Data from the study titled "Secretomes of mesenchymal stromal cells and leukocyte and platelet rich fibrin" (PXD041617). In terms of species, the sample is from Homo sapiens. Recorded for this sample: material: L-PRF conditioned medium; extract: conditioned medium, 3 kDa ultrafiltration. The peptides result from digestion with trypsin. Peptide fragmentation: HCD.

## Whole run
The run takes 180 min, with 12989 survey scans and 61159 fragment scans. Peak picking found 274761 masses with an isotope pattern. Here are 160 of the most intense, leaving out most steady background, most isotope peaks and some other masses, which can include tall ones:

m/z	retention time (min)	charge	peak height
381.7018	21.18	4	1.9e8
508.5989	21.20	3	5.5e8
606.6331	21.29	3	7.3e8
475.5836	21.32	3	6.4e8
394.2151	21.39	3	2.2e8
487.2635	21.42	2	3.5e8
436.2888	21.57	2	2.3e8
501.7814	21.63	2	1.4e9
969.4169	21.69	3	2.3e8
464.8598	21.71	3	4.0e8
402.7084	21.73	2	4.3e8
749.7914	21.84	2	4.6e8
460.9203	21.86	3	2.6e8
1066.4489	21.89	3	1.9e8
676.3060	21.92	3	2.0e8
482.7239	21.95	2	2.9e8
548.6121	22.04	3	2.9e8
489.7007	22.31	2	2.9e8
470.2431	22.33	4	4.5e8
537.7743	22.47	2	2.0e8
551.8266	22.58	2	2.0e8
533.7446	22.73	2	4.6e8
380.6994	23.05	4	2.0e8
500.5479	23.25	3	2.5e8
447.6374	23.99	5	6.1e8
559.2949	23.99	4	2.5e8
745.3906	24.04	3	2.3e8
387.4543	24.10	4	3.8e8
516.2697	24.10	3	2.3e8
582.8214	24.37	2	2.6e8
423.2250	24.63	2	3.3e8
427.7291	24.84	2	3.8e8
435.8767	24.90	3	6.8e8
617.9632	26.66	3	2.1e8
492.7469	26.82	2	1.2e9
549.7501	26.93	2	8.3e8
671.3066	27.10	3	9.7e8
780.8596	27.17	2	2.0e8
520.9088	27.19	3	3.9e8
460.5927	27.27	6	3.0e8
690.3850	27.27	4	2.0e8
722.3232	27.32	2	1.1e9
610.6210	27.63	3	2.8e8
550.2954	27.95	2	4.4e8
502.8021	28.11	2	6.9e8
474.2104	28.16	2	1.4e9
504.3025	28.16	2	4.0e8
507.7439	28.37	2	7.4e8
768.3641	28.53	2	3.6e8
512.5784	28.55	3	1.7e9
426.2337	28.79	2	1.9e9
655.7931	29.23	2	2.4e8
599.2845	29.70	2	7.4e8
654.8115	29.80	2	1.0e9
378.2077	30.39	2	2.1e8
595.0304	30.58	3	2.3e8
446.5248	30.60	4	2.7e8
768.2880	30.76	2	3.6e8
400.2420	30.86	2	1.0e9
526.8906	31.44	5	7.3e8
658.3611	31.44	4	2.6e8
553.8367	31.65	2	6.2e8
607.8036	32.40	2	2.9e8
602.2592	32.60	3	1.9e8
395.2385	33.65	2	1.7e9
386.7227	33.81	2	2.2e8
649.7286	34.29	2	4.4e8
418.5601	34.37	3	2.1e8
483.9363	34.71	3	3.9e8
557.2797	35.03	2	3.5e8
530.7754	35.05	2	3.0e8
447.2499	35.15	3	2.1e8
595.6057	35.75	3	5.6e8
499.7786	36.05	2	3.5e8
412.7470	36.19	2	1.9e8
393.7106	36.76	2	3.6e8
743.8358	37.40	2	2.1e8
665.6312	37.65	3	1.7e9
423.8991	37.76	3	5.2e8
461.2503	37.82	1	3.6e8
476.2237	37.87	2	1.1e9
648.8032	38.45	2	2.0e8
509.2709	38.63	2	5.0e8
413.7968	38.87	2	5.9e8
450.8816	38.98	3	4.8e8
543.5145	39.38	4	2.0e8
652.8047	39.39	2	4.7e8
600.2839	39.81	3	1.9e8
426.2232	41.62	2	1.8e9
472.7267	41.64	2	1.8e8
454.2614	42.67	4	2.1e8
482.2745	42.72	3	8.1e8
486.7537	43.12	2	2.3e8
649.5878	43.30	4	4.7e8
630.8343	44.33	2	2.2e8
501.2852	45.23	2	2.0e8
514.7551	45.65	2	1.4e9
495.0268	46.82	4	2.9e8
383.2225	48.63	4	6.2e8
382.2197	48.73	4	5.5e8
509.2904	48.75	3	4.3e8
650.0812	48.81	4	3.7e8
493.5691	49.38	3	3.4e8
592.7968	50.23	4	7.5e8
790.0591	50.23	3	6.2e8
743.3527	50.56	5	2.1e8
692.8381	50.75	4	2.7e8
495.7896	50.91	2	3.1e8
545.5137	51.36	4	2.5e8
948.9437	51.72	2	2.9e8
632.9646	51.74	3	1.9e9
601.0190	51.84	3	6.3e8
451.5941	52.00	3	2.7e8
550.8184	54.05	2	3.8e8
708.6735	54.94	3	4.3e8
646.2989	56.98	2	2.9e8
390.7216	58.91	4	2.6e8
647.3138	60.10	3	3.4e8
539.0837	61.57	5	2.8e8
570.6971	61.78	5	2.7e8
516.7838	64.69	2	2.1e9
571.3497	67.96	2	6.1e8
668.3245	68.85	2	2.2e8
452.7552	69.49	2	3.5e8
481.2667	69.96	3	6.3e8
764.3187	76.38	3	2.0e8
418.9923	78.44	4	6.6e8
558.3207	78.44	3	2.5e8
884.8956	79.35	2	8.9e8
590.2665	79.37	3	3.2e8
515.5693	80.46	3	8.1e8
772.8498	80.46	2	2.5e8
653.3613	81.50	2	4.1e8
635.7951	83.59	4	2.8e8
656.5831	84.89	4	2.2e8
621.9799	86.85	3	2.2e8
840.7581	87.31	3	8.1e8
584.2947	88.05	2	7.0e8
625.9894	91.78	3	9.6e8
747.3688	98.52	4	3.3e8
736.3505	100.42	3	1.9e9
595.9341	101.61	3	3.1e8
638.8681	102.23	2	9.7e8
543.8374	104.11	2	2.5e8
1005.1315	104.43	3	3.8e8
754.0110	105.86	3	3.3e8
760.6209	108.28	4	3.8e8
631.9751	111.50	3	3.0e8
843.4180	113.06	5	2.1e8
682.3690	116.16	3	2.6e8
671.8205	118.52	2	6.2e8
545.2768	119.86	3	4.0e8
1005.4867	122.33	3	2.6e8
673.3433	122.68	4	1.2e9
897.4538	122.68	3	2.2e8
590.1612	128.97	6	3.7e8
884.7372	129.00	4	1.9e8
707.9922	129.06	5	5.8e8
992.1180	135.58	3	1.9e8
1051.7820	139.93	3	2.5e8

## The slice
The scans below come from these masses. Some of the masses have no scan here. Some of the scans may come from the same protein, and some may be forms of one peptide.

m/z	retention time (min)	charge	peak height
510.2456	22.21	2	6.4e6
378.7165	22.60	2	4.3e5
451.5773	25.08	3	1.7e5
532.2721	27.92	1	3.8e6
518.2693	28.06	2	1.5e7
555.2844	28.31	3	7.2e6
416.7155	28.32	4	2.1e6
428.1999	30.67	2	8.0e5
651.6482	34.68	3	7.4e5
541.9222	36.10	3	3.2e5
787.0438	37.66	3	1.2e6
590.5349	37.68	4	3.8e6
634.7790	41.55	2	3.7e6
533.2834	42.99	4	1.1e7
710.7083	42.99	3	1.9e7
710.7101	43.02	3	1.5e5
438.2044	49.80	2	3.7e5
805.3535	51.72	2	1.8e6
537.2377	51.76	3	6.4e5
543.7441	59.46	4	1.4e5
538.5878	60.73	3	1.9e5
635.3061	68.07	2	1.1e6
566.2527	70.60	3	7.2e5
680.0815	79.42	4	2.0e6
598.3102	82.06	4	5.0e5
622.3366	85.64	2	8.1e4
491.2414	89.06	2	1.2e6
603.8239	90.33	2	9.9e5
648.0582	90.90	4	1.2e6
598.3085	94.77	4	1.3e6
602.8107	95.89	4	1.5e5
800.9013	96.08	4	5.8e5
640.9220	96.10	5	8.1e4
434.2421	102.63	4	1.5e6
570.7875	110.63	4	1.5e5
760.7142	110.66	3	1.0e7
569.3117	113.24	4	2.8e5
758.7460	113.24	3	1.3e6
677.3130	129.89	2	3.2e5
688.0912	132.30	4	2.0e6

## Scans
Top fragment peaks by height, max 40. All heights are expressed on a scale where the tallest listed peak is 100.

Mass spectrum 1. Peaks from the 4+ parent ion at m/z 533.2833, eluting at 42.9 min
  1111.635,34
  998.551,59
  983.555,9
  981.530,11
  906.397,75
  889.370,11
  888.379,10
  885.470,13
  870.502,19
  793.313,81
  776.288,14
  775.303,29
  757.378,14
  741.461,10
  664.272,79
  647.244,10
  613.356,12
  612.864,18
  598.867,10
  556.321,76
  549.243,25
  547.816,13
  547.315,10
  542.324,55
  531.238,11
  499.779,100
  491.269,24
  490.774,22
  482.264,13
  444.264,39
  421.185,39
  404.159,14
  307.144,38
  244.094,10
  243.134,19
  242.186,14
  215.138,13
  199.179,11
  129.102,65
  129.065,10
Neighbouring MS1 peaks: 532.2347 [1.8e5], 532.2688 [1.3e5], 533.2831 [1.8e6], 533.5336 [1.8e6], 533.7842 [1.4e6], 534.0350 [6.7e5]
Fragment assignments:
307.144 y2 +C(cam)K
421.185 y3 +N
549.243 y4 +Q
664.272 y5 +D
793.313 y6 +E
906.397 y7 +L
242.186 b2 +LK
998.551 b8
499.779 b8++
1111.635 b9 +I
556.321 b9++
612.864 b10++ +I
129.102 y1-H2O
404.159 y3-NH3
647.244 y5-NH3
775.303 y6-H2O
776.288 y6-NH3
889.370 y7-NH3
981.530 b8-NH3
490.774 b8-H2O++
491.269 b8-NH3++
547.315 b9-H2O++
215.138 int LE-CO
243.134 int LE
244.094 int DQ
547.816 b9-H2O++ isotope
Sequence: LKKLEEEQIILEDQNC(cam)K, firm

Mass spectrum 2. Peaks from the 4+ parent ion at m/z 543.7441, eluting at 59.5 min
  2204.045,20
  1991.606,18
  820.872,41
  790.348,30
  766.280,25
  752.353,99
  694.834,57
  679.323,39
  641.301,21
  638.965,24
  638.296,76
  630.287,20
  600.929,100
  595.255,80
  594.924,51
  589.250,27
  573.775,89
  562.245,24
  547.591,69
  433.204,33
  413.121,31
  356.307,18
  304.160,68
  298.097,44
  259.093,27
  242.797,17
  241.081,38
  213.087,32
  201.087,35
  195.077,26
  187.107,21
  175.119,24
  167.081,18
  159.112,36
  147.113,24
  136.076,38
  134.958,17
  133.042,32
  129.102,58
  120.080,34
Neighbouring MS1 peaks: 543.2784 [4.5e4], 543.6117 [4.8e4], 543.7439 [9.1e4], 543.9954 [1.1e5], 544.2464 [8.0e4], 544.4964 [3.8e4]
Fragment assignments:
175.119 y1 +R
304.160 y2 +E
433.204 y3 +E
562.245 y4 +E
573.775 y9++
638.296 y10++ +E
694.834 y11++ +L
752.353 y12++ +D
820.872 y13++ +H
547.591 y13+++
600.929 y14+++ +C(cam)
259.093 b2 +EE
241.081 b2-H2O
766.280 b6-H2O
201.087 int EA
298.097 int C(cam)H
413.121 int C(cam)HD
133.042 imm(C(cam))
Sequence: EEIC(cam)HDLEARVEEEEER, firm

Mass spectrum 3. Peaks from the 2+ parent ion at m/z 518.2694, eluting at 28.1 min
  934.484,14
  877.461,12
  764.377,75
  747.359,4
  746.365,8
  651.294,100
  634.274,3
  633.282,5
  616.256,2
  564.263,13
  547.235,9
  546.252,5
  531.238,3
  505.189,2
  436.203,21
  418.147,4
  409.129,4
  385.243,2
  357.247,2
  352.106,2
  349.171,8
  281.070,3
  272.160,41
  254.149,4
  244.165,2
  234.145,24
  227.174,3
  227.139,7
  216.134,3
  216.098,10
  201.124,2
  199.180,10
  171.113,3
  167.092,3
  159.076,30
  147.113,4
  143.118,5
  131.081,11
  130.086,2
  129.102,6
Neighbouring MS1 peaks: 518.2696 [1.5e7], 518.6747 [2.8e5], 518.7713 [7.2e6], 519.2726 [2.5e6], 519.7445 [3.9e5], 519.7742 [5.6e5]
Fragment assignments:
147.113 y1 +K
234.145 y2 +S
349.171 y3 +D
436.203 y4 +S
564.263 y5 +Q
651.294 y6 +S
764.377 y7 +L
877.461 y8 +L
934.484 y9 +G
159.076 b2 +TG
272.160 b3 +L
385.243 b4 +L
129.102 y1-H2O
130.086 y1-NH3
216.134 y2-H2O
546.252 y5-H2O
547.235 y5-NH3
633.282 y6-H2O
746.365 y7-H2O
254.149 b3-H2O
131.081 a2
244.165 a3
357.247 a4
143.118 int GL-CO
171.113 int GL
199.180 int LL-CO
201.124 int LS
216.098 int SQ
227.174 int LL
Sequence: TGLLSQSDSK, firm

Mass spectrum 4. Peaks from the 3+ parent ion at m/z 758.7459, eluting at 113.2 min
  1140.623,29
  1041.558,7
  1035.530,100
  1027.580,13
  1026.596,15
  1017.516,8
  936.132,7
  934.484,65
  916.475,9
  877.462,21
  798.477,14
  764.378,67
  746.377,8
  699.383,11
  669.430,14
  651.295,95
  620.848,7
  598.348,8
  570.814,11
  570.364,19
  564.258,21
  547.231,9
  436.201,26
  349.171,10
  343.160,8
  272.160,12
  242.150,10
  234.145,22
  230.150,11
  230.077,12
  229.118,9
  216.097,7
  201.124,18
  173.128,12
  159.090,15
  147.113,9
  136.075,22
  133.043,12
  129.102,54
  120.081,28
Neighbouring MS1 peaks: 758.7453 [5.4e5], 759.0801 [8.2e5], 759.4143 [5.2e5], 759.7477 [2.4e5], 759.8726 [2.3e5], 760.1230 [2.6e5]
Against scan 3, the neutral mass is about 1238.69 Da heavier. Recurring here: scan 3's y2, y3, y4, y5, y6, y7, y8 and y9.
Fragment assignments:
147.113 y1 +K
234.145 y2 +S
349.171 y3 +D
436.201 y4 +S
564.258 y5 +Q
651.295 y6 +S
764.378 y7 +L
877.462 y8 +L
934.484 y9 +G
1035.530 y10 +T
201.124 b2 +VT
570.364 b5 +KLQ
669.430 b6 +V
798.477 b7 +E
1026.596 b9 +LD
1140.623 b10 +N
570.814 b10++
699.383 b13++ +VTG
129.102 y1-H2O
547.231 y5-NH3
746.377 y7-H2O
916.475 y9-H2O
1017.516 y10-H2O
173.128 a2
216.097 int SQ
229.118 int VE
230.077 int DN
230.150 int TK
242.150 int LQ
272.160 int TGL
343.160 int LDN
Sequence: VTKLQVELDNVTGLLSQSDSK, firm

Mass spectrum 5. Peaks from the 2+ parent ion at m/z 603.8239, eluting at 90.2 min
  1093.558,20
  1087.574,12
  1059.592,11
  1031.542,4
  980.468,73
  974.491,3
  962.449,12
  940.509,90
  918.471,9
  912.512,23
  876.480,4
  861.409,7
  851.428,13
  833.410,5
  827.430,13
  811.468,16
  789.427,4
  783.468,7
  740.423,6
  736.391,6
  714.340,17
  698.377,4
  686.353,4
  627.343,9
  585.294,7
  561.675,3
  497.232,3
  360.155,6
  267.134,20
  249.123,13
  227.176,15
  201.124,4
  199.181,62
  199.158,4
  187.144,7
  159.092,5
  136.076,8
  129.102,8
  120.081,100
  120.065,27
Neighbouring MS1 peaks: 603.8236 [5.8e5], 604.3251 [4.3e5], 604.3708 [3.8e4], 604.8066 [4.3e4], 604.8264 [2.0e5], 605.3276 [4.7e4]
Fragment assignments:
120.065 y1 +T
267.134 y2 +F
736.391 y6
851.428 y7 +D
980.468 y8 +E
1093.558 y9 +L
227.176 b2 +LL
627.343 b5 +EDR
740.423 b6 +I
811.468 b7 +A
940.509 b8 +E
1087.574 b9 +F
249.123 y2-H2O
833.410 y7-H2O
962.449 y8-H2O
199.181 a2
783.468 a7
912.512 a8
120.081 imm(F)
Sequence: LLEDRIAEFT, firm

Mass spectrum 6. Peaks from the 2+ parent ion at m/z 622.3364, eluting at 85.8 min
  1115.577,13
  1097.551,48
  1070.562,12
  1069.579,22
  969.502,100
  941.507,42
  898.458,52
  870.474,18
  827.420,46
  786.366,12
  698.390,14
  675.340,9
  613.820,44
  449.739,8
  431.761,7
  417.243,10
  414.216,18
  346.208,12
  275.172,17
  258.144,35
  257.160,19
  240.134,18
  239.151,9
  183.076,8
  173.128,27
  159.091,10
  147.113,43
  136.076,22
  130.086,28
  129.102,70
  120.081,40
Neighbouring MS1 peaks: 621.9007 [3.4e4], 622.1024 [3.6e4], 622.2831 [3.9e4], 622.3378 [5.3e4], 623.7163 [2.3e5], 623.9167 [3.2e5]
Fragment assignments:
147.113 y1 +K
275.172 y2 +Q
346.208 y3 +A
417.243 y4 +A
675.340 y6 +EE
698.390 b6
827.420 b7 +E
414.216 b7++
898.458 b8 +A
449.739 b8++
969.502 b9 +A
1097.551 b10 +Q
129.102 y1-H2O
130.086 y1-NH3
257.160 y2-H2O
258.144 y2-NH3
786.366 y7-H2O
870.474 a8
941.507 a9
613.820 p-NH3++
Sequence: LARVEEEAAQK, firm

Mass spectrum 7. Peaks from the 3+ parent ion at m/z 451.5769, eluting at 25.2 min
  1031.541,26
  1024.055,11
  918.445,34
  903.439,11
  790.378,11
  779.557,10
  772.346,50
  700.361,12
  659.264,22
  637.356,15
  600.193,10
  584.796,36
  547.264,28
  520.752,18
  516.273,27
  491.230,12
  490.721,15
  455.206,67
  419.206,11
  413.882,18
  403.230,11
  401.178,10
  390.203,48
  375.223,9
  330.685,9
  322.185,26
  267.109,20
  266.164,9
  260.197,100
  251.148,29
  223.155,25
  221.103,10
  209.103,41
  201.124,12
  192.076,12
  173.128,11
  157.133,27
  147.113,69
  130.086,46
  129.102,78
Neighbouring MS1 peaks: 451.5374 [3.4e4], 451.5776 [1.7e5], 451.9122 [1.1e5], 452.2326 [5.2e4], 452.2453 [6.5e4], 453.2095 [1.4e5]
Fragment assignments:
147.113 y1 +K
260.197 y2 +L
375.223 y3 +D
266.164 y4++ +R
330.685 y5++ +E
918.445 y7 +EE
1031.541 y8 +L
516.273 y8++
584.796 y9++ +H
390.203 y9+++
413.882 y10+++ +A
322.185 b3 +LAH
547.264 b9++
129.102 y1-H2O
130.086 y1-NH3
157.133 a2
209.103 int AH
223.155 int HL-CO
251.148 int HL
401.178 int ERD
Sequence: LAHLEEERDLK, firm

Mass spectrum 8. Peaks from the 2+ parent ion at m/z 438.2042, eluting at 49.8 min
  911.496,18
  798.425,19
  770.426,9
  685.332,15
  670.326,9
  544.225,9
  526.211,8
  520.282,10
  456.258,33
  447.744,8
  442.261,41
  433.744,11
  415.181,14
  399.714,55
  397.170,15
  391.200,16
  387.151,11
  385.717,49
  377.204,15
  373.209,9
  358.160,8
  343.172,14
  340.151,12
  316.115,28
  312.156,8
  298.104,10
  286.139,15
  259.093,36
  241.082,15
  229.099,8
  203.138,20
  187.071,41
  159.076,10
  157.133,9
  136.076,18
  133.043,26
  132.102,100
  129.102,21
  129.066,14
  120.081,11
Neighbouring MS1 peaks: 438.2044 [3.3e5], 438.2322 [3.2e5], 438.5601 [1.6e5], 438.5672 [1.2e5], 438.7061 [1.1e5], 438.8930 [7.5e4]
Fragment assignments:
132.102 y1 +I
203.138 y2 +A
259.093 b2 +EE
358.160 b3 +V
415.181 b4 +G
544.225 b5 +E
241.082 b2-H2O
340.151 b3-H2O
397.170 b4-H2O
526.211 b5-H2O
286.139 int EVG
298.104 int GEE-H2O
316.115 int GEE
387.151 int GEEA
Sequence: EEVGEEAI, firm

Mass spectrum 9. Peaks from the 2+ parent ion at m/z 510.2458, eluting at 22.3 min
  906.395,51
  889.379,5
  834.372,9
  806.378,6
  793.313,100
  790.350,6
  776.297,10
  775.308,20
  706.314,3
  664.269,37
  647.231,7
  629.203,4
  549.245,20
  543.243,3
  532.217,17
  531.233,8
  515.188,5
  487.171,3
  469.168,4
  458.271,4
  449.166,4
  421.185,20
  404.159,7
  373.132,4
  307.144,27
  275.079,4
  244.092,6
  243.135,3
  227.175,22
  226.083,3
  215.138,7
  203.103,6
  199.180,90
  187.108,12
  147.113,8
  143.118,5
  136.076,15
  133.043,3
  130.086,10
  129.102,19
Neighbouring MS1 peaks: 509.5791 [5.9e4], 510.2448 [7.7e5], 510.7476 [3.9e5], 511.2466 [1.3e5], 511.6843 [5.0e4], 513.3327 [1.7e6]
Compared with scan 1, this peptide measures about 1110.63 Da lighter. The peaks in common include scan 1's y2, y3, y4, y5, y6 and y7.
Fragment assignments:
147.113 y1 +K
307.144 y2 +C(cam)
421.185 y3 +N
549.245 y4 +Q
664.269 y5 +D
793.313 y6 +E
906.395 y7 +L
227.175 b2 +IL
129.102 y1-H2O
130.086 y1-NH3
404.159 y3-NH3
531.233 y4-H2O
532.217 y4-NH3
775.308 y6-H2O
889.379 y7-NH3
199.180 a2
215.138 int LE-CO
243.135 int LE
244.092 int DQ
275.079 int NC(cam)
373.132 int EDQ
133.043 imm(C(cam))
Sequence: ILEDQNC(cam)K, firm

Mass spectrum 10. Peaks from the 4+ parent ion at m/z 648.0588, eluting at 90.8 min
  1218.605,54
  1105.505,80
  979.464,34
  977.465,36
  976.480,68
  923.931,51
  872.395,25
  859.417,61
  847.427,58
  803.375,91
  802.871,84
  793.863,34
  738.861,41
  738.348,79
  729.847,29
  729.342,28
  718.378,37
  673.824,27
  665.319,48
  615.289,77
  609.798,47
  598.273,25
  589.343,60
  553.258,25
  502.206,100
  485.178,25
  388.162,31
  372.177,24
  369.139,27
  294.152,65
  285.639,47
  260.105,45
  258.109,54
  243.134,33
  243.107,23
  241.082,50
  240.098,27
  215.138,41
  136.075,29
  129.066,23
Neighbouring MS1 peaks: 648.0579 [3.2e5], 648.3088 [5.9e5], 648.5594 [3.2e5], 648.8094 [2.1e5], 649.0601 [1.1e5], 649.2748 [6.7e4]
Fragment assignments:
589.343 y5
718.378 y6 +E
847.427 y7 +E
976.480 y8 +E
1105.505 y9 +E
553.258 y9++
1218.605 y10 +L
609.798 y10++
673.824 y11++ +Q
738.348 y12++ +E
802.871 y13++ +E
859.417 y14++ +L
923.931 y15++ +E
260.105 b2 +MQ
388.162 b3 +Q
502.206 b4 +N
615.289 b5 +I
872.395 b7 +QE
665.319 y11-NH3++
729.342 y12-H2O++
729.847 y12-NH3++
793.863 y13-H2O++
979.464 y16-NH3++
485.178 b4-NH3
598.273 b5-NH3
215.138 int EL-CO
240.098 int QE-H2O
243.107 int QN
243.134 int EL
258.109 int QE
372.177 int ELE
803.375 y13++ isotope
Sequence: MQQNIQELEEQLEEEESARQK, firm

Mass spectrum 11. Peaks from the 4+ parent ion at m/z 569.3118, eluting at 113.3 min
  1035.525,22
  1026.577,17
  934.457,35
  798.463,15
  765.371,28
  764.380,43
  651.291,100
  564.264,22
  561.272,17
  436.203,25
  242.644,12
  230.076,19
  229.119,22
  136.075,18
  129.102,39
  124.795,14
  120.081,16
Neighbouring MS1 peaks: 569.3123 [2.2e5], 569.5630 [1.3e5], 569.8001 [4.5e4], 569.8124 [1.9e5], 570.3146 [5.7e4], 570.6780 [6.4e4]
The same neutral mass as scan 4, at another charge and at about the same time. Shared peaks include that scan's b7, b9, y4, y5, y6, y7 and y10.
Fragment assignments:
436.203 y4
564.264 y5 +Q
651.291 y6 +S
764.380 y7 +L
1035.525 y10 +TGL
798.463 b7
1026.577 b9 +LD
129.102 y1-H2O
229.119 int VE
230.076 int DN
Sequence: VTKLQVELDNVTGLLSQSDSK, good

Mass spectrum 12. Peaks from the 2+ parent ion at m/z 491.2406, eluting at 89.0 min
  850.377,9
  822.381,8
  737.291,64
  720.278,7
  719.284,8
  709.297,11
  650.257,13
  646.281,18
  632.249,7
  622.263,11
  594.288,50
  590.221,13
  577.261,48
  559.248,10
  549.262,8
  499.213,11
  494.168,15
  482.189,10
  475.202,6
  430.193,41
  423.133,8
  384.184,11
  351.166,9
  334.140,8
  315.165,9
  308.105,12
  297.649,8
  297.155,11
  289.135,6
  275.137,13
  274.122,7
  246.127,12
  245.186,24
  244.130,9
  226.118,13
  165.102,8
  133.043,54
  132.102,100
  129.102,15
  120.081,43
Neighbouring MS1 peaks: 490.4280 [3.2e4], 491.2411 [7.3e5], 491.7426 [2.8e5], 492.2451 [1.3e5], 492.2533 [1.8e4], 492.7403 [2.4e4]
Fragment assignments:
132.102 y1 +I
245.186 y2 +I
244.130 b2 +DK
315.165 b3 +A
430.193 b4 +D
577.261 b5 +F
289.135 b5++
737.291 b6 +C(cam)
850.377 b7 +I
226.118 b2-H2O
297.155 b3-H2O
559.248 b5-H2O
719.284 b6-H2O
549.262 a5
709.297 a6
822.381 a7
246.127 int C(cam)I-CO
274.122 int C(cam)I
308.105 int FC(cam)
334.140 int ADF
423.133 int DFC(cam)
494.168 int ADFC(cam)
120.081 imm(F)
133.043 imm(C(cam))
Sequence: DKADFC(cam)II, firm

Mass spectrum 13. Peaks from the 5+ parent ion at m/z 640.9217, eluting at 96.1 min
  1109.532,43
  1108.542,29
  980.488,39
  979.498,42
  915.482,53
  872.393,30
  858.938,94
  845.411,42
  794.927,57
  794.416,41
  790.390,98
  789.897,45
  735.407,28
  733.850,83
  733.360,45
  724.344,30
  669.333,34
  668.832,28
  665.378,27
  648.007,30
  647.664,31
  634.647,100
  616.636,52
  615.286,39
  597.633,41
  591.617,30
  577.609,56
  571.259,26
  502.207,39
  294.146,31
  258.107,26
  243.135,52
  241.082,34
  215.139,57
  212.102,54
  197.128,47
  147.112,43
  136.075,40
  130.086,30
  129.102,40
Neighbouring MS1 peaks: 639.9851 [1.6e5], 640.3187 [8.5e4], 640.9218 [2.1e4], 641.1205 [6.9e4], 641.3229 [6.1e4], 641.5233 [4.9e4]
Relative to scan 10, this peptide measures about 611.37 Da heavier. Shared peaks include that scan's b4, b5 and b7. Shifted by that mass, divided by the ion's charge: scan 10's y9++ to 858.938 (y14++ here), y10++ to 915.482 (y15++ here), y11++ to 979.498 (y16++ here), y13++ to 1108.542 (y18++ here).
Fragment assignments:
147.112 y1 +K
665.378 y11++
794.416 y13++ +EE
858.938 y14++ +E
915.482 y15++ +L
979.498 y16++ +Q
1108.542 y18++ +EE
502.207 b4
615.286 b5 +I
872.393 b7 +QE
129.102 y1-H2O
130.086 y1-NH3
Sequence: MQQNIQELEEQLEEEESARQKLQLEK, good

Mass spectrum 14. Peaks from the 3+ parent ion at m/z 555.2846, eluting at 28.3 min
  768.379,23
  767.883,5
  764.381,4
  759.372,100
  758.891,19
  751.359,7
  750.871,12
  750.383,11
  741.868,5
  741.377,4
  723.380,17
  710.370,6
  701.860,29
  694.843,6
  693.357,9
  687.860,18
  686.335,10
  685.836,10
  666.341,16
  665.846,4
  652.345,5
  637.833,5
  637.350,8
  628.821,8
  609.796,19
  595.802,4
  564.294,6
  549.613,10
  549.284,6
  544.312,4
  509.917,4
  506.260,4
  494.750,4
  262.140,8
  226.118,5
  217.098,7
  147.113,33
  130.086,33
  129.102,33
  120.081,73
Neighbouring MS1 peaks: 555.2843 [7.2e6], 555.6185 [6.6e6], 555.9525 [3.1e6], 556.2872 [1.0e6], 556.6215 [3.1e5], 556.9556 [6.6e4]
Fragment assignments:
147.113 y1 +K
262.140 y2 +D
544.312 y9++
637.350 y11++ +GE
758.891 y13++ +NE
506.260 y13+++
494.750 b8++
609.796 b10++ +TE
666.341 b11++ +L
701.860 b12++ +A
759.372 b13++ +D
129.102 y1-H2O
130.086 y1-NH3
750.383 y13-NH3++
549.284 p-H2O+++
549.613 p-NH3+++
120.081 imm(F)
Sequence: FNEGERVRTELADK, firm

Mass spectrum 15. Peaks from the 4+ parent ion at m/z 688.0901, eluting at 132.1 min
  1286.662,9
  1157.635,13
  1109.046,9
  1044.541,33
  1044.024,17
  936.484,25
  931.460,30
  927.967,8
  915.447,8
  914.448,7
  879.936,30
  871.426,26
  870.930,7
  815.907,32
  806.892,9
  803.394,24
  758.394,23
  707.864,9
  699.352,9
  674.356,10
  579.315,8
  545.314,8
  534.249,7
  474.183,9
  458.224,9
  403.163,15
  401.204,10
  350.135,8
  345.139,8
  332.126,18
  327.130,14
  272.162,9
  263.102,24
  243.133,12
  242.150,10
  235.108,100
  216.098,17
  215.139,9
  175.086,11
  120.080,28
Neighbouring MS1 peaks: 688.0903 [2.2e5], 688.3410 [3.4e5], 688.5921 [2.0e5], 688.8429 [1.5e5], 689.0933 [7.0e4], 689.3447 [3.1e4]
Fragment assignments:
545.314 y4
674.356 y5 +E
803.394 y6 +E
931.460 y7 +Q
1044.541 y8 +L
1157.635 y9 +L
579.315 y9++
1286.662 y10 +E
707.864 y11++ +Q
758.394 y12++ +T
815.907 y13++ +D
879.936 y14++ +Q
936.484 y15++ +L
1044.024 y17++ +SQ
263.102 b2 +DF
350.135 b3 +S
534.249 b5 +AL
914.448 y7-NH3
699.352 y11-NH3++
806.892 y13-H2O++
870.930 y14-H2O++
871.426 y14-NH3++
927.967 y15-NH3++
332.126 b3-H2O
403.163 b4-H2O
235.108 a2
215.139 int LE-CO
216.098 int SQ
242.150 int QL
243.133 int LE
272.162 int SAL
327.130 int ESQ-H2O
345.139 int ESQ
401.204 int SALE
458.224 int LESQ
474.183 int DTQE
120.080 imm(F)
915.447 y7-NH3 isotope
Sequence: DFSALESQLQDTQELLQEENRQK, firm

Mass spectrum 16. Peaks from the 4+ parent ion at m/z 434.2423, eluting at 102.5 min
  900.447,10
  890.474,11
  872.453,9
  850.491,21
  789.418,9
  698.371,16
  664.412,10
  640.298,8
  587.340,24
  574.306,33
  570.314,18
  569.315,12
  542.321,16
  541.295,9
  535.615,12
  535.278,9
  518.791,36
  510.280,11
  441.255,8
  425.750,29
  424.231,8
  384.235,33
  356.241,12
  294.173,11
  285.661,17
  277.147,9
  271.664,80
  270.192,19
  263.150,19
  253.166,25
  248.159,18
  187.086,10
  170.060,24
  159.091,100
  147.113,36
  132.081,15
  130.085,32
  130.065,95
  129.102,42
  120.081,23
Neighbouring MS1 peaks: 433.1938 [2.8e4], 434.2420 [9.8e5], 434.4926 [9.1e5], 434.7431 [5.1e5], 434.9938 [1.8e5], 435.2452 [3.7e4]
Fragment assignments:
147.113 y1 +K
248.159 y2 +T
664.412 y5 +RLF
850.491 y6 +W
425.750 y6++
518.791 y7++ +W
270.192 b2 +LR
384.235 b3 +N
570.314 b4 +W
285.661 b4++
698.371 b5 +Q
129.102 y1-H2O
130.085 y1-NH3
510.280 y7-NH3++
574.306 y8-NH3++
253.166 b2-NH3
277.147 b4-NH3++
356.241 a3
542.321 a4
120.081 imm(F)
159.091 imm(W)
Sequence: LRNWQWWRLFTK, firm

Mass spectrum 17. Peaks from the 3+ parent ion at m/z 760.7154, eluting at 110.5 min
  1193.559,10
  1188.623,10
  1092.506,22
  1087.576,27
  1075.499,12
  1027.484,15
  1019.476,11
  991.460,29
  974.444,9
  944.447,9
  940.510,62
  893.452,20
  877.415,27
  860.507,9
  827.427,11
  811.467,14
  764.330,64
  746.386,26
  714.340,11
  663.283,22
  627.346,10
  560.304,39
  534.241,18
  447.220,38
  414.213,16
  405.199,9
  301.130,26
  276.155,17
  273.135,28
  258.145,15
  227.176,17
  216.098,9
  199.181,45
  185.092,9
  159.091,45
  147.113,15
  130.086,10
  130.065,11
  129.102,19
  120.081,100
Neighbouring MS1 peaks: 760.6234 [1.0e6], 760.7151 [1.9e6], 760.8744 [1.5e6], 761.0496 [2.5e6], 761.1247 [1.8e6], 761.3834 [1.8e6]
Relative to scan 5, the neutral mass is about 1073.49 Da heavier. The peaks in common include scan 5's b2, b5, b7, b8 and b9. Moved by the same mass: scan 5's y1 to 1193.559 (y10 here).
Fragment assignments:
147.113 y1 +K
276.155 y2 +E
405.199 y3 +E
534.241 y4 +E
663.283 y5 +E
764.330 y6 +T
877.415 y7 +L
991.460 y8 +N
1092.506 y9 +T
1193.559 y10 +T
1027.484 y17++
227.176 b2 +LL
627.346 b5 +EDR
811.467 b7 +IA
940.510 b8 +E
1087.576 b9 +F
1188.623 b10 +T
129.102 y1-H2O
130.086 y1-NH3
258.145 y2-H2O
199.181 a2
216.098 int TN
120.081 imm(F)
Sequence: LLEDRIAEFTTNLTEEEEK, firm
Likely co-fragmented peptide: NWIQYKEGFGHLSPTGTTEFWLGNEK (4+, m/z 760.62): b2 301.130, b3 414.213, y4 447.220, y5 560.304, y6 746.386, y7 893.452

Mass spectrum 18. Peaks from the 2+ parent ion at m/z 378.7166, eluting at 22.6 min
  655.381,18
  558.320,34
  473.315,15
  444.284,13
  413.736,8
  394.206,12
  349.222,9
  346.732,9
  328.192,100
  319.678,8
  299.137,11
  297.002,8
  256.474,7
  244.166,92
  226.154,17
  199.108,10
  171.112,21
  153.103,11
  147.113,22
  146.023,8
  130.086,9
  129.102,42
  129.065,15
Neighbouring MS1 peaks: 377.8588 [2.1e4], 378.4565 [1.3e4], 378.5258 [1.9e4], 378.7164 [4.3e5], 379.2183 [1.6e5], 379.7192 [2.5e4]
Fragment assignments:
147.113 y1 +K
244.166 y2 +P
444.284 y4 +SI
558.320 y5 +N
655.381 y6 +P
328.192 y6++
199.108 b2 +TP
129.102 y1-H2O
130.086 y1-NH3
226.154 y2-H2O
319.678 y6-NH3++
171.112 a2
299.137 int PNS
Sequence: TPNSIPK, firm

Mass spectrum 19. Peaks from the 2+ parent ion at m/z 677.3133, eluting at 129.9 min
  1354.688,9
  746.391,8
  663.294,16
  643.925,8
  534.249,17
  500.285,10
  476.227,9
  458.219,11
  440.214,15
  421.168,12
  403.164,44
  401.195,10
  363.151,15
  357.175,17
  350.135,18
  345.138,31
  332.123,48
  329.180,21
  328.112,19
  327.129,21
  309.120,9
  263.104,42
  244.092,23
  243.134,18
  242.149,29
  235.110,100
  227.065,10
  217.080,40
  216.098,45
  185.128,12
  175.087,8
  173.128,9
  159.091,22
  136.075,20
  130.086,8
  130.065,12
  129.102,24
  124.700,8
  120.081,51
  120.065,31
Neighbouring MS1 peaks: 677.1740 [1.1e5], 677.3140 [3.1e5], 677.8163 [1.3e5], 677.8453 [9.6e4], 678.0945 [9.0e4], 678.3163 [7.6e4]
Compared with scan 15, this peptide measures about 1395.72 Da lighter. Recurring here: that scan's b2, b3 and b5.
Fragment assignments:
120.065 y1 +T
363.151 y3 +QD
476.227 y4 +L
263.104 b2 +DF
350.135 b3 +S
421.168 b4 +A
534.249 b5 +L
663.294 b6 +E
217.080 y2-H2O
345.138 y3-H2O
458.219 y4-H2O
332.123 b3-H2O
403.164 b4-H2O
235.110 a2
185.128 int AL
216.098 int SQ
242.149 int QL
243.134 int LE
244.092 int QD
329.180 int SQL
357.175 int LQD
120.081 imm(F)
Sequence: DFSALESQLQDT, firm

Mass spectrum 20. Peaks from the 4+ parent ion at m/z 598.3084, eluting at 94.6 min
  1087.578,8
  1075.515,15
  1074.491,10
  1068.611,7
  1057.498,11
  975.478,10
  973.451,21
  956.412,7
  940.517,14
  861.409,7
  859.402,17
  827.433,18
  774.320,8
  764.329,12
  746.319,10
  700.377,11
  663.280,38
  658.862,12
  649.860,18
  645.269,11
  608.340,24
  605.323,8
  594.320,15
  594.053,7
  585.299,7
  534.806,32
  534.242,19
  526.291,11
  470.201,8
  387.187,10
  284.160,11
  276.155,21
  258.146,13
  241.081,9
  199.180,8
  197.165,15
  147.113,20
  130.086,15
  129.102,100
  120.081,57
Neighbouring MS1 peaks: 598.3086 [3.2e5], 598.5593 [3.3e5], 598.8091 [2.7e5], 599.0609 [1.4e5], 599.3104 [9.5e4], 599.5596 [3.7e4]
Relative to scan 17, the neutral mass is about 110.08 Da heavier. Recurring here: that scan's y1, y2, y4 and y5.
Fragment assignments:
147.113 y1 +K
276.155 y2 +E
534.242 y4 +EE
663.280 y5 +E
746.319 y6 +T(-h2o)
859.402 y7 +L
973.451 y8 +N
1074.491 y9 +T
1068.611 b9
534.806 b9++
608.340 b10++ +F
658.862 b11++ +T
129.102 y1-H2O
130.086 y1-NH3
258.146 y2-H2O
387.187 y3-H2O
645.269 y5-H2O
956.412 y8-NH3
526.291 b9-NH3++
649.860 b11-H2O++
700.377 b12-H2O++
594.053 p-NH3++++
120.081 imm(F)
Sequence: KLLEDRIAEFTTNLT(-h2o)EEEEK, tentative; alternatively KLLEDRIAEFTT(-h2o)NLTEEEEK, speculative; alternatively KLLEDRIAEFT(-h2o)TNLTEEEEK, speculative

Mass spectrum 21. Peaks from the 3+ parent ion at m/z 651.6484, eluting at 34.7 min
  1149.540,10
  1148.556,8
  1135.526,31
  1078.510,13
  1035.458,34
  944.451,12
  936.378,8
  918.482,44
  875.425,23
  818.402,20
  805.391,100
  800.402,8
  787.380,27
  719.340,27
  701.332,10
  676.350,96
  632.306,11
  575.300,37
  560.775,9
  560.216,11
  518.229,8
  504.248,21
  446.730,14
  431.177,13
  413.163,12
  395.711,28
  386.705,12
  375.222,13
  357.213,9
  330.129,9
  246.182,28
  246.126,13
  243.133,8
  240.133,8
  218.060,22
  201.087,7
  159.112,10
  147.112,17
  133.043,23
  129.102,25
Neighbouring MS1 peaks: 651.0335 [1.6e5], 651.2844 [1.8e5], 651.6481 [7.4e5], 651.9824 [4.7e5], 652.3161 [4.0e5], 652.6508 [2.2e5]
Fragment assignments:
147.112 y1 +K
246.182 y2 +V
375.222 y3 +E
575.300 y5 +AE
676.350 y6 +T
805.391 y7 +E
918.482 y8 +L
1078.510 y9 +C(cam)
1135.526 y10 +G
129.102 b2++ +KK
632.306 b5 +MED
719.340 b6 +S
818.402 b7 +V
875.425 b8 +G
1035.458 b9 +C(cam)
518.229 b9++
1148.556 b10 +L
357.213 y3-H2O
787.380 y7-H2O
701.332 b6-H2O
800.402 b7-H2O
201.087 int AE
218.060 int GC(cam)
243.133 int LE
330.129 int AEE
431.177 int EDSV
133.043 imm(C(cam))
Sequence: KKMEDSVGC(cam)LETAEEVK, firm

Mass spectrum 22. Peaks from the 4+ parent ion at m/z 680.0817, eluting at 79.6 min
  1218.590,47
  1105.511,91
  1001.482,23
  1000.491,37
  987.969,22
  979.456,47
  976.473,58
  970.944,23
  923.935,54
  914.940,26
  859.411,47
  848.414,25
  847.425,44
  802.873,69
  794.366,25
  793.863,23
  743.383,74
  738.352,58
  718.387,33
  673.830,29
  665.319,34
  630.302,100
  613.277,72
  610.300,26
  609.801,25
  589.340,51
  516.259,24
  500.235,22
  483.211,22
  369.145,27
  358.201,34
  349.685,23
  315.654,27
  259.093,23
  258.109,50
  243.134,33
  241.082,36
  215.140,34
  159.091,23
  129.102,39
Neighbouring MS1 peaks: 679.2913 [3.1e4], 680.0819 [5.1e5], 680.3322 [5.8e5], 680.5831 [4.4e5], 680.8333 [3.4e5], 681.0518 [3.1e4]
Relative to scan 10, the neutral mass is about 128.09 Da heavier. Recurring here: scan 10's y9, y10, y10++, y11++, y12++, y13++, y14++ and y15++. Shifted by that mass: that scan's b3 to 516.259 (b4 here), b4 to 630.302 (b5 here), b5 to 743.383 (b6 here), b7 to 1000.491 (b8 here).
Fragment assignments:
589.340 y5
718.387 y6 +E
847.425 y7 +E
976.473 y8 +E
1105.511 y9 +E
1218.590 y10 +L
609.801 y10++
673.830 y11++ +Q
738.352 y12++ +E
802.873 y13++ +E
859.411 y14++ +L
923.935 y15++ +E
987.969 y16++ +Q
516.259 b4
630.302 b5 +N
315.654 b5++
743.383 b6 +I
1000.491 b8 +QE
129.102 y1-H2O
665.319 y11-NH3++
793.863 y13-H2O++
794.366 y13-NH3++
979.456 y16-NH3++
613.277 b5-NH3
215.140 int EL-CO
241.082 int EE-H2O
243.134 int EL
258.109 int QE
259.093 int EE
500.235 int QELE
610.300 y10++ isotope
Sequence: KMQQNIQELEEQLEEEESARQK, firm

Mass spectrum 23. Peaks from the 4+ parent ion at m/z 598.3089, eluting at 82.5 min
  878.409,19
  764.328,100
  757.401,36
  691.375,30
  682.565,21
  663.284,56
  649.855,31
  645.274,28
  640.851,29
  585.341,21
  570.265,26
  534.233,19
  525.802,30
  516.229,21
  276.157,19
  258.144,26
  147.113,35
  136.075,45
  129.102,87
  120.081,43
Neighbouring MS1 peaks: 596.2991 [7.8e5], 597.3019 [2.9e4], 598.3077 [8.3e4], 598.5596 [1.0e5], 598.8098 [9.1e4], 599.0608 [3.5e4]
Fragment assignments:
147.113 y1 +K
276.157 y2 +E
534.233 y4 +EE
663.284 y5 +E
764.328 y6 +T
525.802 b9++
649.855 b11++ +FT
757.401 b13++ +TN
129.102 y1-H2O
258.144 y2-H2O
516.229 y4-H2O
645.274 y5-H2O
640.851 b11-H2O++
691.375 b12-H2O++
120.081 imm(F)
Sequence: KLLED(-h2o)RIAEFTTNLTEEEEK, speculative; alternatively KLLEDRIAE(-h2o)FTTNLTEEEEK, speculative; alternatively KLLE(-h2o)DRIAEFTTNLTEEEEK, speculative

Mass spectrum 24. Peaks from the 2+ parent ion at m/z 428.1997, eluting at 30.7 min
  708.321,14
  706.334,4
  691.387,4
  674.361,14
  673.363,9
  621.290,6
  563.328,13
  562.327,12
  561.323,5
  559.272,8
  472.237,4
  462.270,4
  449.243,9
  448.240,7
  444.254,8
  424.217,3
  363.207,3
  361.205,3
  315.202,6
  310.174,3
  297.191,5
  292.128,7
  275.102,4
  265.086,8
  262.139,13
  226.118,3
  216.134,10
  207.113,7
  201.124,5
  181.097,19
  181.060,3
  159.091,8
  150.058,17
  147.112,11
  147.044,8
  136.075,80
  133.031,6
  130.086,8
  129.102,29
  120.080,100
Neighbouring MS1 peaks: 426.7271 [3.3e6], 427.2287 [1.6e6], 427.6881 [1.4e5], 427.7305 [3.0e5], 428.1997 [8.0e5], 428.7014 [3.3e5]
Fragment assignments:
150.058 y1 +M
265.086 y2 +D
621.290 y5 +KVE
708.321 y6 +S
462.270 b4
706.334 b6 +ED
207.113 a2
297.191 int SKV-H2O
315.202 int SKV
472.237 int KVED
120.080 imm(F)
Sequence: FSKVEDM, good

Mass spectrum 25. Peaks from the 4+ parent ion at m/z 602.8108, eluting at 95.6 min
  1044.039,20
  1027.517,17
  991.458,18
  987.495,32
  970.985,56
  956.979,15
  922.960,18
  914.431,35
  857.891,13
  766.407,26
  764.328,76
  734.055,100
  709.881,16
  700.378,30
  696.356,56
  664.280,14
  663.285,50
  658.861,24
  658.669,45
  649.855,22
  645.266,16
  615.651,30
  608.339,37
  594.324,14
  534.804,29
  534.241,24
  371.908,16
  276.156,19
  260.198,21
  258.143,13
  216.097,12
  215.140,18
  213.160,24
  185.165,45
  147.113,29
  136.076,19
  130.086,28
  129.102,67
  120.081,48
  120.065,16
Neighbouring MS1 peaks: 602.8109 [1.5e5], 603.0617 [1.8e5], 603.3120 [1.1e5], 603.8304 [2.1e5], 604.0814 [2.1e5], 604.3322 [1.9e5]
Relative to scan 17, this peptide measures about 128.09 Da heavier. The peaks in common include that scan's y1, y2, y4, y5, y6 and y8.
Fragment assignments:
147.113 y1 +K
276.156 y2 +E
534.241 y4 +EE
663.285 y5 +E
764.328 y6 +T
991.458 y8 +NL
534.804 b9++
608.339 b10++ +F
658.861 b11++ +T
766.407 b13++ +TN
129.102 y1-H2O
130.086 y1-NH3
258.143 y2-H2O
645.266 y5-H2O
649.855 b11-H2O++
700.378 b12-H2O++
215.140 int LT
216.097 int TN
120.081 imm(F)
Sequence: KLLEDRIAEFTTNLTEEEEK, firm

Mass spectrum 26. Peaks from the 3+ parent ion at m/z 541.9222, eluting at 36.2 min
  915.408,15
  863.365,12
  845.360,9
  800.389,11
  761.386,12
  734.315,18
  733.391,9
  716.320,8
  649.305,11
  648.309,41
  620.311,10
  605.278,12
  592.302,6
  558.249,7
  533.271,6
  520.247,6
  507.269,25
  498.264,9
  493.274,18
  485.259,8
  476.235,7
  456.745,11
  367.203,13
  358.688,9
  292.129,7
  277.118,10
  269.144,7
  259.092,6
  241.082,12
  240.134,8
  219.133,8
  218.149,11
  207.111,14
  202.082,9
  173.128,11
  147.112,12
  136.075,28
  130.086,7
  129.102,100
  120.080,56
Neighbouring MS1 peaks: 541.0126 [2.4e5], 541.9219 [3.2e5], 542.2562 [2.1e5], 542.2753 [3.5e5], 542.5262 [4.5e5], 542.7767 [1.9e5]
Fragment assignments:
147.112 y1 +K
218.149 y2 +A
476.235 y4 +EE
605.278 y5 +E
734.315 y6 +E
863.365 y7 +E
520.247 b4
648.309 b5 +Q
761.386 b6 +L
129.102 y1-H2O
130.086 y1-NH3
716.320 y6-H2O
845.360 y7-H2O
207.111 a2
620.311 a5
120.080 imm(F)
Sequence: SFREQLEEEEEAK, firm

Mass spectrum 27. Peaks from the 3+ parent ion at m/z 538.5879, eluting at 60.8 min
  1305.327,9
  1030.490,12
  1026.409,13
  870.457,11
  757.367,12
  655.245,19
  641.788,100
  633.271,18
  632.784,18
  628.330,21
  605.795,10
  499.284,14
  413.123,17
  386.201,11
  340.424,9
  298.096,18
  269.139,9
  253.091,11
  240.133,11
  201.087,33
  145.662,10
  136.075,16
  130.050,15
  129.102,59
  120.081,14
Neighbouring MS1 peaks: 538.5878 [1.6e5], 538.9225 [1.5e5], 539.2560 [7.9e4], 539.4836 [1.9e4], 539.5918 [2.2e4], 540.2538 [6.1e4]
Fragment assignments:
386.201 b3 +KQE
499.284 b4 +L
628.330 b5 +E
757.367 b6 +E
870.457 b7 +I
1030.490 b8 +C(cam)
641.788 b10++ +HD
201.087 y2-H2O
240.133 b2-NH3
120.081 b2-H2O++
632.784 b10-H2O++
633.271 b10-NH3++
253.091 int HD
298.096 int C(cam)H
413.123 int C(cam)HD
Sequence: KQELEEIC(cam)HDLEA, firm

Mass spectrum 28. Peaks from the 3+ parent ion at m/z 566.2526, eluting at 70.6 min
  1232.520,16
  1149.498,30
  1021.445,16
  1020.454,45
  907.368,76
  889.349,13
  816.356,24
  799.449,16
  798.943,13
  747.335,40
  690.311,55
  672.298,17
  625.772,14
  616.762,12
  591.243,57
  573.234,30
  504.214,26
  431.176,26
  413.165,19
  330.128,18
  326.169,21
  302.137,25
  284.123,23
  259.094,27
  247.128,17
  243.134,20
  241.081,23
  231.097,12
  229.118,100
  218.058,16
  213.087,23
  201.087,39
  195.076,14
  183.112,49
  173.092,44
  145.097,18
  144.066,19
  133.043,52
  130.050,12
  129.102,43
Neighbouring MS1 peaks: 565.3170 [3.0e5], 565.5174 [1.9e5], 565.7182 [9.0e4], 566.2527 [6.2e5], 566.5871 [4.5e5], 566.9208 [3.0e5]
Fragment assignments:
247.128 y2 +EV
504.214 b4
591.243 b5 +S
690.311 b6 +V
747.335 b7 +G
907.368 b8 +C(cam)
1020.454 b9 +L
1149.498 b10 +E
625.772 b11++ +T
229.118 y2-H2O
573.234 b5-H2O
672.298 b6-H2O
889.349 b8-H2O
1232.520 b11-H2O
616.762 b11-H2O++
145.097 int TA-CO
173.092 int TA
201.087 int AE
213.087 int ET-H2O
218.058 int GC(cam)
231.097 int ET
241.081 int EE-H2O
243.134 int LE
259.094 int EE
284.123 int DSV-H2O
302.137 int DSV
330.128 int AEE
431.176 int EDSV
133.043 imm(C(cam))
Sequence: KMEDSVGC(cam)LETAEEV, firm

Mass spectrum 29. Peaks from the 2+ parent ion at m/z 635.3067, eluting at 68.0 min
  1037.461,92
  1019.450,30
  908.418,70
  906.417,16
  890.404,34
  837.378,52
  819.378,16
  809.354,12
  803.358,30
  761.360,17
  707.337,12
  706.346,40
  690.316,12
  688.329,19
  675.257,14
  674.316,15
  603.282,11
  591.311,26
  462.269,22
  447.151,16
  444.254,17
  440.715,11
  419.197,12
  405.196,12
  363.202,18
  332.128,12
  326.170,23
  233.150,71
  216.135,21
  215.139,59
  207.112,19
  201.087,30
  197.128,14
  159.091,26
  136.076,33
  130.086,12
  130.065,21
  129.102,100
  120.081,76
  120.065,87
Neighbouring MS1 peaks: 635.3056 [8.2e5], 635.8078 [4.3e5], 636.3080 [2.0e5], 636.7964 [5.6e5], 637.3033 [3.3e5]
Fragment assignments:
120.065 y1 +T
233.150 y2 +L
363.202 b3 +FSK
462.269 b4 +V
591.311 b5 +E
706.346 b6 +D
837.378 b7 +M
419.197 b7++
908.418 b8 +A
1037.461 b9 +E
215.139 y2-H2O
444.254 b4-H2O
688.329 b6-H2O
819.378 b7-H2O
890.404 b8-H2O
1019.450 b9-H2O
207.112 a2
201.087 int AE
216.135 int SK
332.128 int MAE
447.151 int EDMA
120.081 imm(F)
Sequence: FSKVEDMAELT, firm

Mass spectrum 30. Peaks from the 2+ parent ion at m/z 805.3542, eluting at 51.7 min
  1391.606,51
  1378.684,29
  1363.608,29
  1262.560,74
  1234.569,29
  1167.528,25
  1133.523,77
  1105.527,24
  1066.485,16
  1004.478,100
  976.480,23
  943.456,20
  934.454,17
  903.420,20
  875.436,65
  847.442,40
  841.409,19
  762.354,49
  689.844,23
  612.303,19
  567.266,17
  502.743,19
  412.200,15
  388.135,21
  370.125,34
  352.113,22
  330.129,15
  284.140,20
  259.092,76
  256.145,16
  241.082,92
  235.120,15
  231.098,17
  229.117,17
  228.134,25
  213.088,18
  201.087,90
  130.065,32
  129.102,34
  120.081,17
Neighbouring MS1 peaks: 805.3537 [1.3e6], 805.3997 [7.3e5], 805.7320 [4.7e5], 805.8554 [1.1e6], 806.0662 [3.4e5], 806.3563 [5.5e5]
Fragment assignments:
762.354 b6
875.436 b7 +L
1004.478 b8 +E
502.743 b8++
1133.523 b9 +E
567.266 b9++
1262.560 b10 +E
1391.606 b11 +E
201.087 y2-H2O
330.129 y3-H2O
847.442 a7
976.480 a8
1105.527 a9
1234.569 a10
1363.608 a11
231.098 int EE-CO
241.082 int EE-H2O
259.092 int EE
370.125 int EEE-H2O
388.135 int EEE
120.081 imm(F)
Sequence: NSFREQLEEEEEA, firm

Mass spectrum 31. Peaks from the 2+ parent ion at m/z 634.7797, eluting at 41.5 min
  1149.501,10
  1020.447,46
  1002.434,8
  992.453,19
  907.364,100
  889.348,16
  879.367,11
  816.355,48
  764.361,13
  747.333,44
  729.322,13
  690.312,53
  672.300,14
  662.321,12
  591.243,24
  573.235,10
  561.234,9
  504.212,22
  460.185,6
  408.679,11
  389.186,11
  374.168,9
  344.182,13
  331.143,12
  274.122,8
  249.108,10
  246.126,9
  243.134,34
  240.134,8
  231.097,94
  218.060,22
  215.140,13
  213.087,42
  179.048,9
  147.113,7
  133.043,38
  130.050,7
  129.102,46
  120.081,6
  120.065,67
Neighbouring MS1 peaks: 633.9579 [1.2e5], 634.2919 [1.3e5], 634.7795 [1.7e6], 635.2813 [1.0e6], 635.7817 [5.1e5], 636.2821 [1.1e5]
Relative to scan 28, this peptide measures about 428.19 Da lighter. Recurring here: scan 28's b4, b5, b6, b7, b8 and b9.
Fragment assignments:
120.065 y1 +T
249.108 y2 +E
389.186 b3 +KME
504.212 b4 +D
591.243 b5 +S
690.312 b6 +V
747.333 b7 +G
374.168 b7++
907.364 b8 +C(cam)
1020.447 b9 +L
231.097 y2-H2O
344.182 y3-H2O
561.234 y5-H2O
573.235 b5-H2O
672.300 b6-H2O
729.322 b7-H2O
889.348 b8-H2O
1002.434 b9-H2O
662.321 a6
879.367 a8
992.453 a9
215.140 int LE-CO
218.060 int GC(cam)
243.134 int LE
246.126 int C(cam)L-CO
274.122 int C(cam)L
331.143 int GC(cam)L
460.185 int GC(cam)LE
133.043 imm(C(cam))
Sequence: KMEDSVGC(cam)LET, firm

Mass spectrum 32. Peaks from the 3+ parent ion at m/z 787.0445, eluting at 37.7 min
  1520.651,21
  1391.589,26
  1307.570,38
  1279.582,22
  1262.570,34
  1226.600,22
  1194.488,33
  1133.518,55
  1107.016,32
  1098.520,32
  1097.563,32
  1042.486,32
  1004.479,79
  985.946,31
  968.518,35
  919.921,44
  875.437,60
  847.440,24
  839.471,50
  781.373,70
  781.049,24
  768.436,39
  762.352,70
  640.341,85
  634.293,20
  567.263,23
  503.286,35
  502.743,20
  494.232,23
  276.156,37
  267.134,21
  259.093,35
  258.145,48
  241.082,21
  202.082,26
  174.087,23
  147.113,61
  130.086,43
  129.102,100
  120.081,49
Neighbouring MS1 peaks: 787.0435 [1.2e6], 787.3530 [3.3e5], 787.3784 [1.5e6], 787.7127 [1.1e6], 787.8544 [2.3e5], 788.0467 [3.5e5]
Compared with scan 30, this peptide measures about 749.42 Da heavier. Recurring here: that scan's b6, b7, b8, b8++, b9, b9++ and b10.
Fragment assignments:
147.113 y1 +K
276.156 y2 +E
503.286 y4 +NL
640.341 y5 +H
768.436 y6 +K
839.471 y7 +A
968.518 y8 +E
1097.563 y9 +E
1226.600 y10 +E
202.082 b2 +NS
634.293 b5 +FRE
762.352 b6 +Q
875.437 b7 +L
1004.479 b8 +E
502.743 b8++
1133.518 b9 +E
567.263 b9++
1262.570 b10 +E
1520.651 b12 +EE
985.946 b16++
1042.486 b17++ +L
1107.016 b18++ +E
129.102 y1-H2O
130.086 y1-NH3
258.145 y2-H2O
494.232 b8-NH3++
919.921 b15-H2O++
174.087 a2
847.440 a7
781.049 p-H2O+++
781.373 p-NH3+++
241.082 int EE-H2O
259.093 int EE
120.081 imm(F)
Sequence: NSFREQLEEEEEAKHNLEK, firm

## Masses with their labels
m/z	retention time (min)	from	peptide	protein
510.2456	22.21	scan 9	ILEDQNC(cam)K	MYH9
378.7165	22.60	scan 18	TPNSIPK	MYH9
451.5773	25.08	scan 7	LAHLEEERDLK	MYH9 (or a close relative)
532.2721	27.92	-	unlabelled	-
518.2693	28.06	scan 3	TGLLSQSDSK	MYH9
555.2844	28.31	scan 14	FNEGERVRTELADK	MYH9
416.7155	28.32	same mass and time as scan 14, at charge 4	FNEGERVRTELADK	MYH9
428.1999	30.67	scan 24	FSKVEDM	MYH9 (or a close relative)
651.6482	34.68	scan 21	KKMEDSVGC(cam)LETAEEVK	MYH9
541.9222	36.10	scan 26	SFREQLEEEEEAK	MYH9
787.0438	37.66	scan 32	NSFREQLEEEEEAKHNLEK	MYH9
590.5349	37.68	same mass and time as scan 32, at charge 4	NSFREQLEEEEEAKHNLEK	MYH9
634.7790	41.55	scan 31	KMEDSVGC(cam)LET	MYH9
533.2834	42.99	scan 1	LKKLEEEQIILEDQNC(cam)K	MYH9
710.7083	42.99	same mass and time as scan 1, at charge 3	LKKLEEEQIILEDQNC(cam)K	MYH9
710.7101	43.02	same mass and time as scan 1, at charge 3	LKKLEEEQIILEDQNC(cam)K	MYH9
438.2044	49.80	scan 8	EEVGEEAI	MYH9
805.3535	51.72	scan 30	NSFREQLEEEEEA	MYH9
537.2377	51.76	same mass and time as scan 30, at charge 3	NSFREQLEEEEEA	MYH9
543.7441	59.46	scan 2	EEIC(cam)HDLEARVEEEEER	MYH9
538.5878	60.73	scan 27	KQELEEIC(cam)HDLEA	MYH9
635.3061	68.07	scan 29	FSKVEDMAELT	MYH9 (or a close relative)
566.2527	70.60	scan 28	KMEDSVGC(cam)LETAEEV	MYH9
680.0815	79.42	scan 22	KMQQNIQELEEQLEEEESARQK	MYH9
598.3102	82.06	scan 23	KLLED(-h2o)RIAEFTTNLTEEEEK (only a guess)	MYH9, if the peptide is right
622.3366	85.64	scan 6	LARVEEEAAQK	MYH9
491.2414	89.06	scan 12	DKADFC(cam)II	MYH9 (or a close relative)
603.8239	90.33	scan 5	LLEDRIAEFT	MYH9
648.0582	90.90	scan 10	MQQNIQELEEQLEEEESARQK	MYH9
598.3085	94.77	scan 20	KLLEDRIAEFTTNLT(-h2o)EEEEK (uncertain)	MYH9, if the peptide is right
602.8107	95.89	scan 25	KLLEDRIAEFTTNLTEEEEK	MYH9
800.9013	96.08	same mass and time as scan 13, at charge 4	MQQNIQELEEQLEEEESARQKLQLEK	MYH9
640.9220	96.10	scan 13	MQQNIQELEEQLEEEESARQKLQLEK	MYH9
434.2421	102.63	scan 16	LRNWQWWRLFTK	MYH9 (or a close relative)
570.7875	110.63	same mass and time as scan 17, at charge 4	LLEDRIAEFTTNLTEEEEK	MYH9
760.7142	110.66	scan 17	LLEDRIAEFTTNLTEEEEK	MYH9
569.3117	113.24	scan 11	VTKLQVELDNVTGLLSQSDSK	MYH9
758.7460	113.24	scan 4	VTKLQVELDNVTGLLSQSDSK	MYH9
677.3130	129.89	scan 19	DFSALESQLQDT	MYH9
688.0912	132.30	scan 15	DFSALESQLQDTQELLQEENRQK	MYH9

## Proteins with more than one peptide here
- Scans 1, 2, 3, 4, 5, 6, 7, 8, 9, 10, 11, 12, 13, 14, 15, 16, 17, 18, 19, 21, 22, 24, 25, 26, 27, 28, 29, 30, 31 and 32: 29 peptides of Myosin-9 (MYH9, P35579). These scans cover residues 48-55, 80-90, 564-571, 725-731, 768-778, 822-833, 910-930, 940-966, 973-989, 995-1014, 1089-1099, 1261-1295, 1302-1324, 1339-1357 and 1371-1387 of its 1960 residues. 5 of the peptides could also come from a close relative. Scans 20 and 23 may belong here too.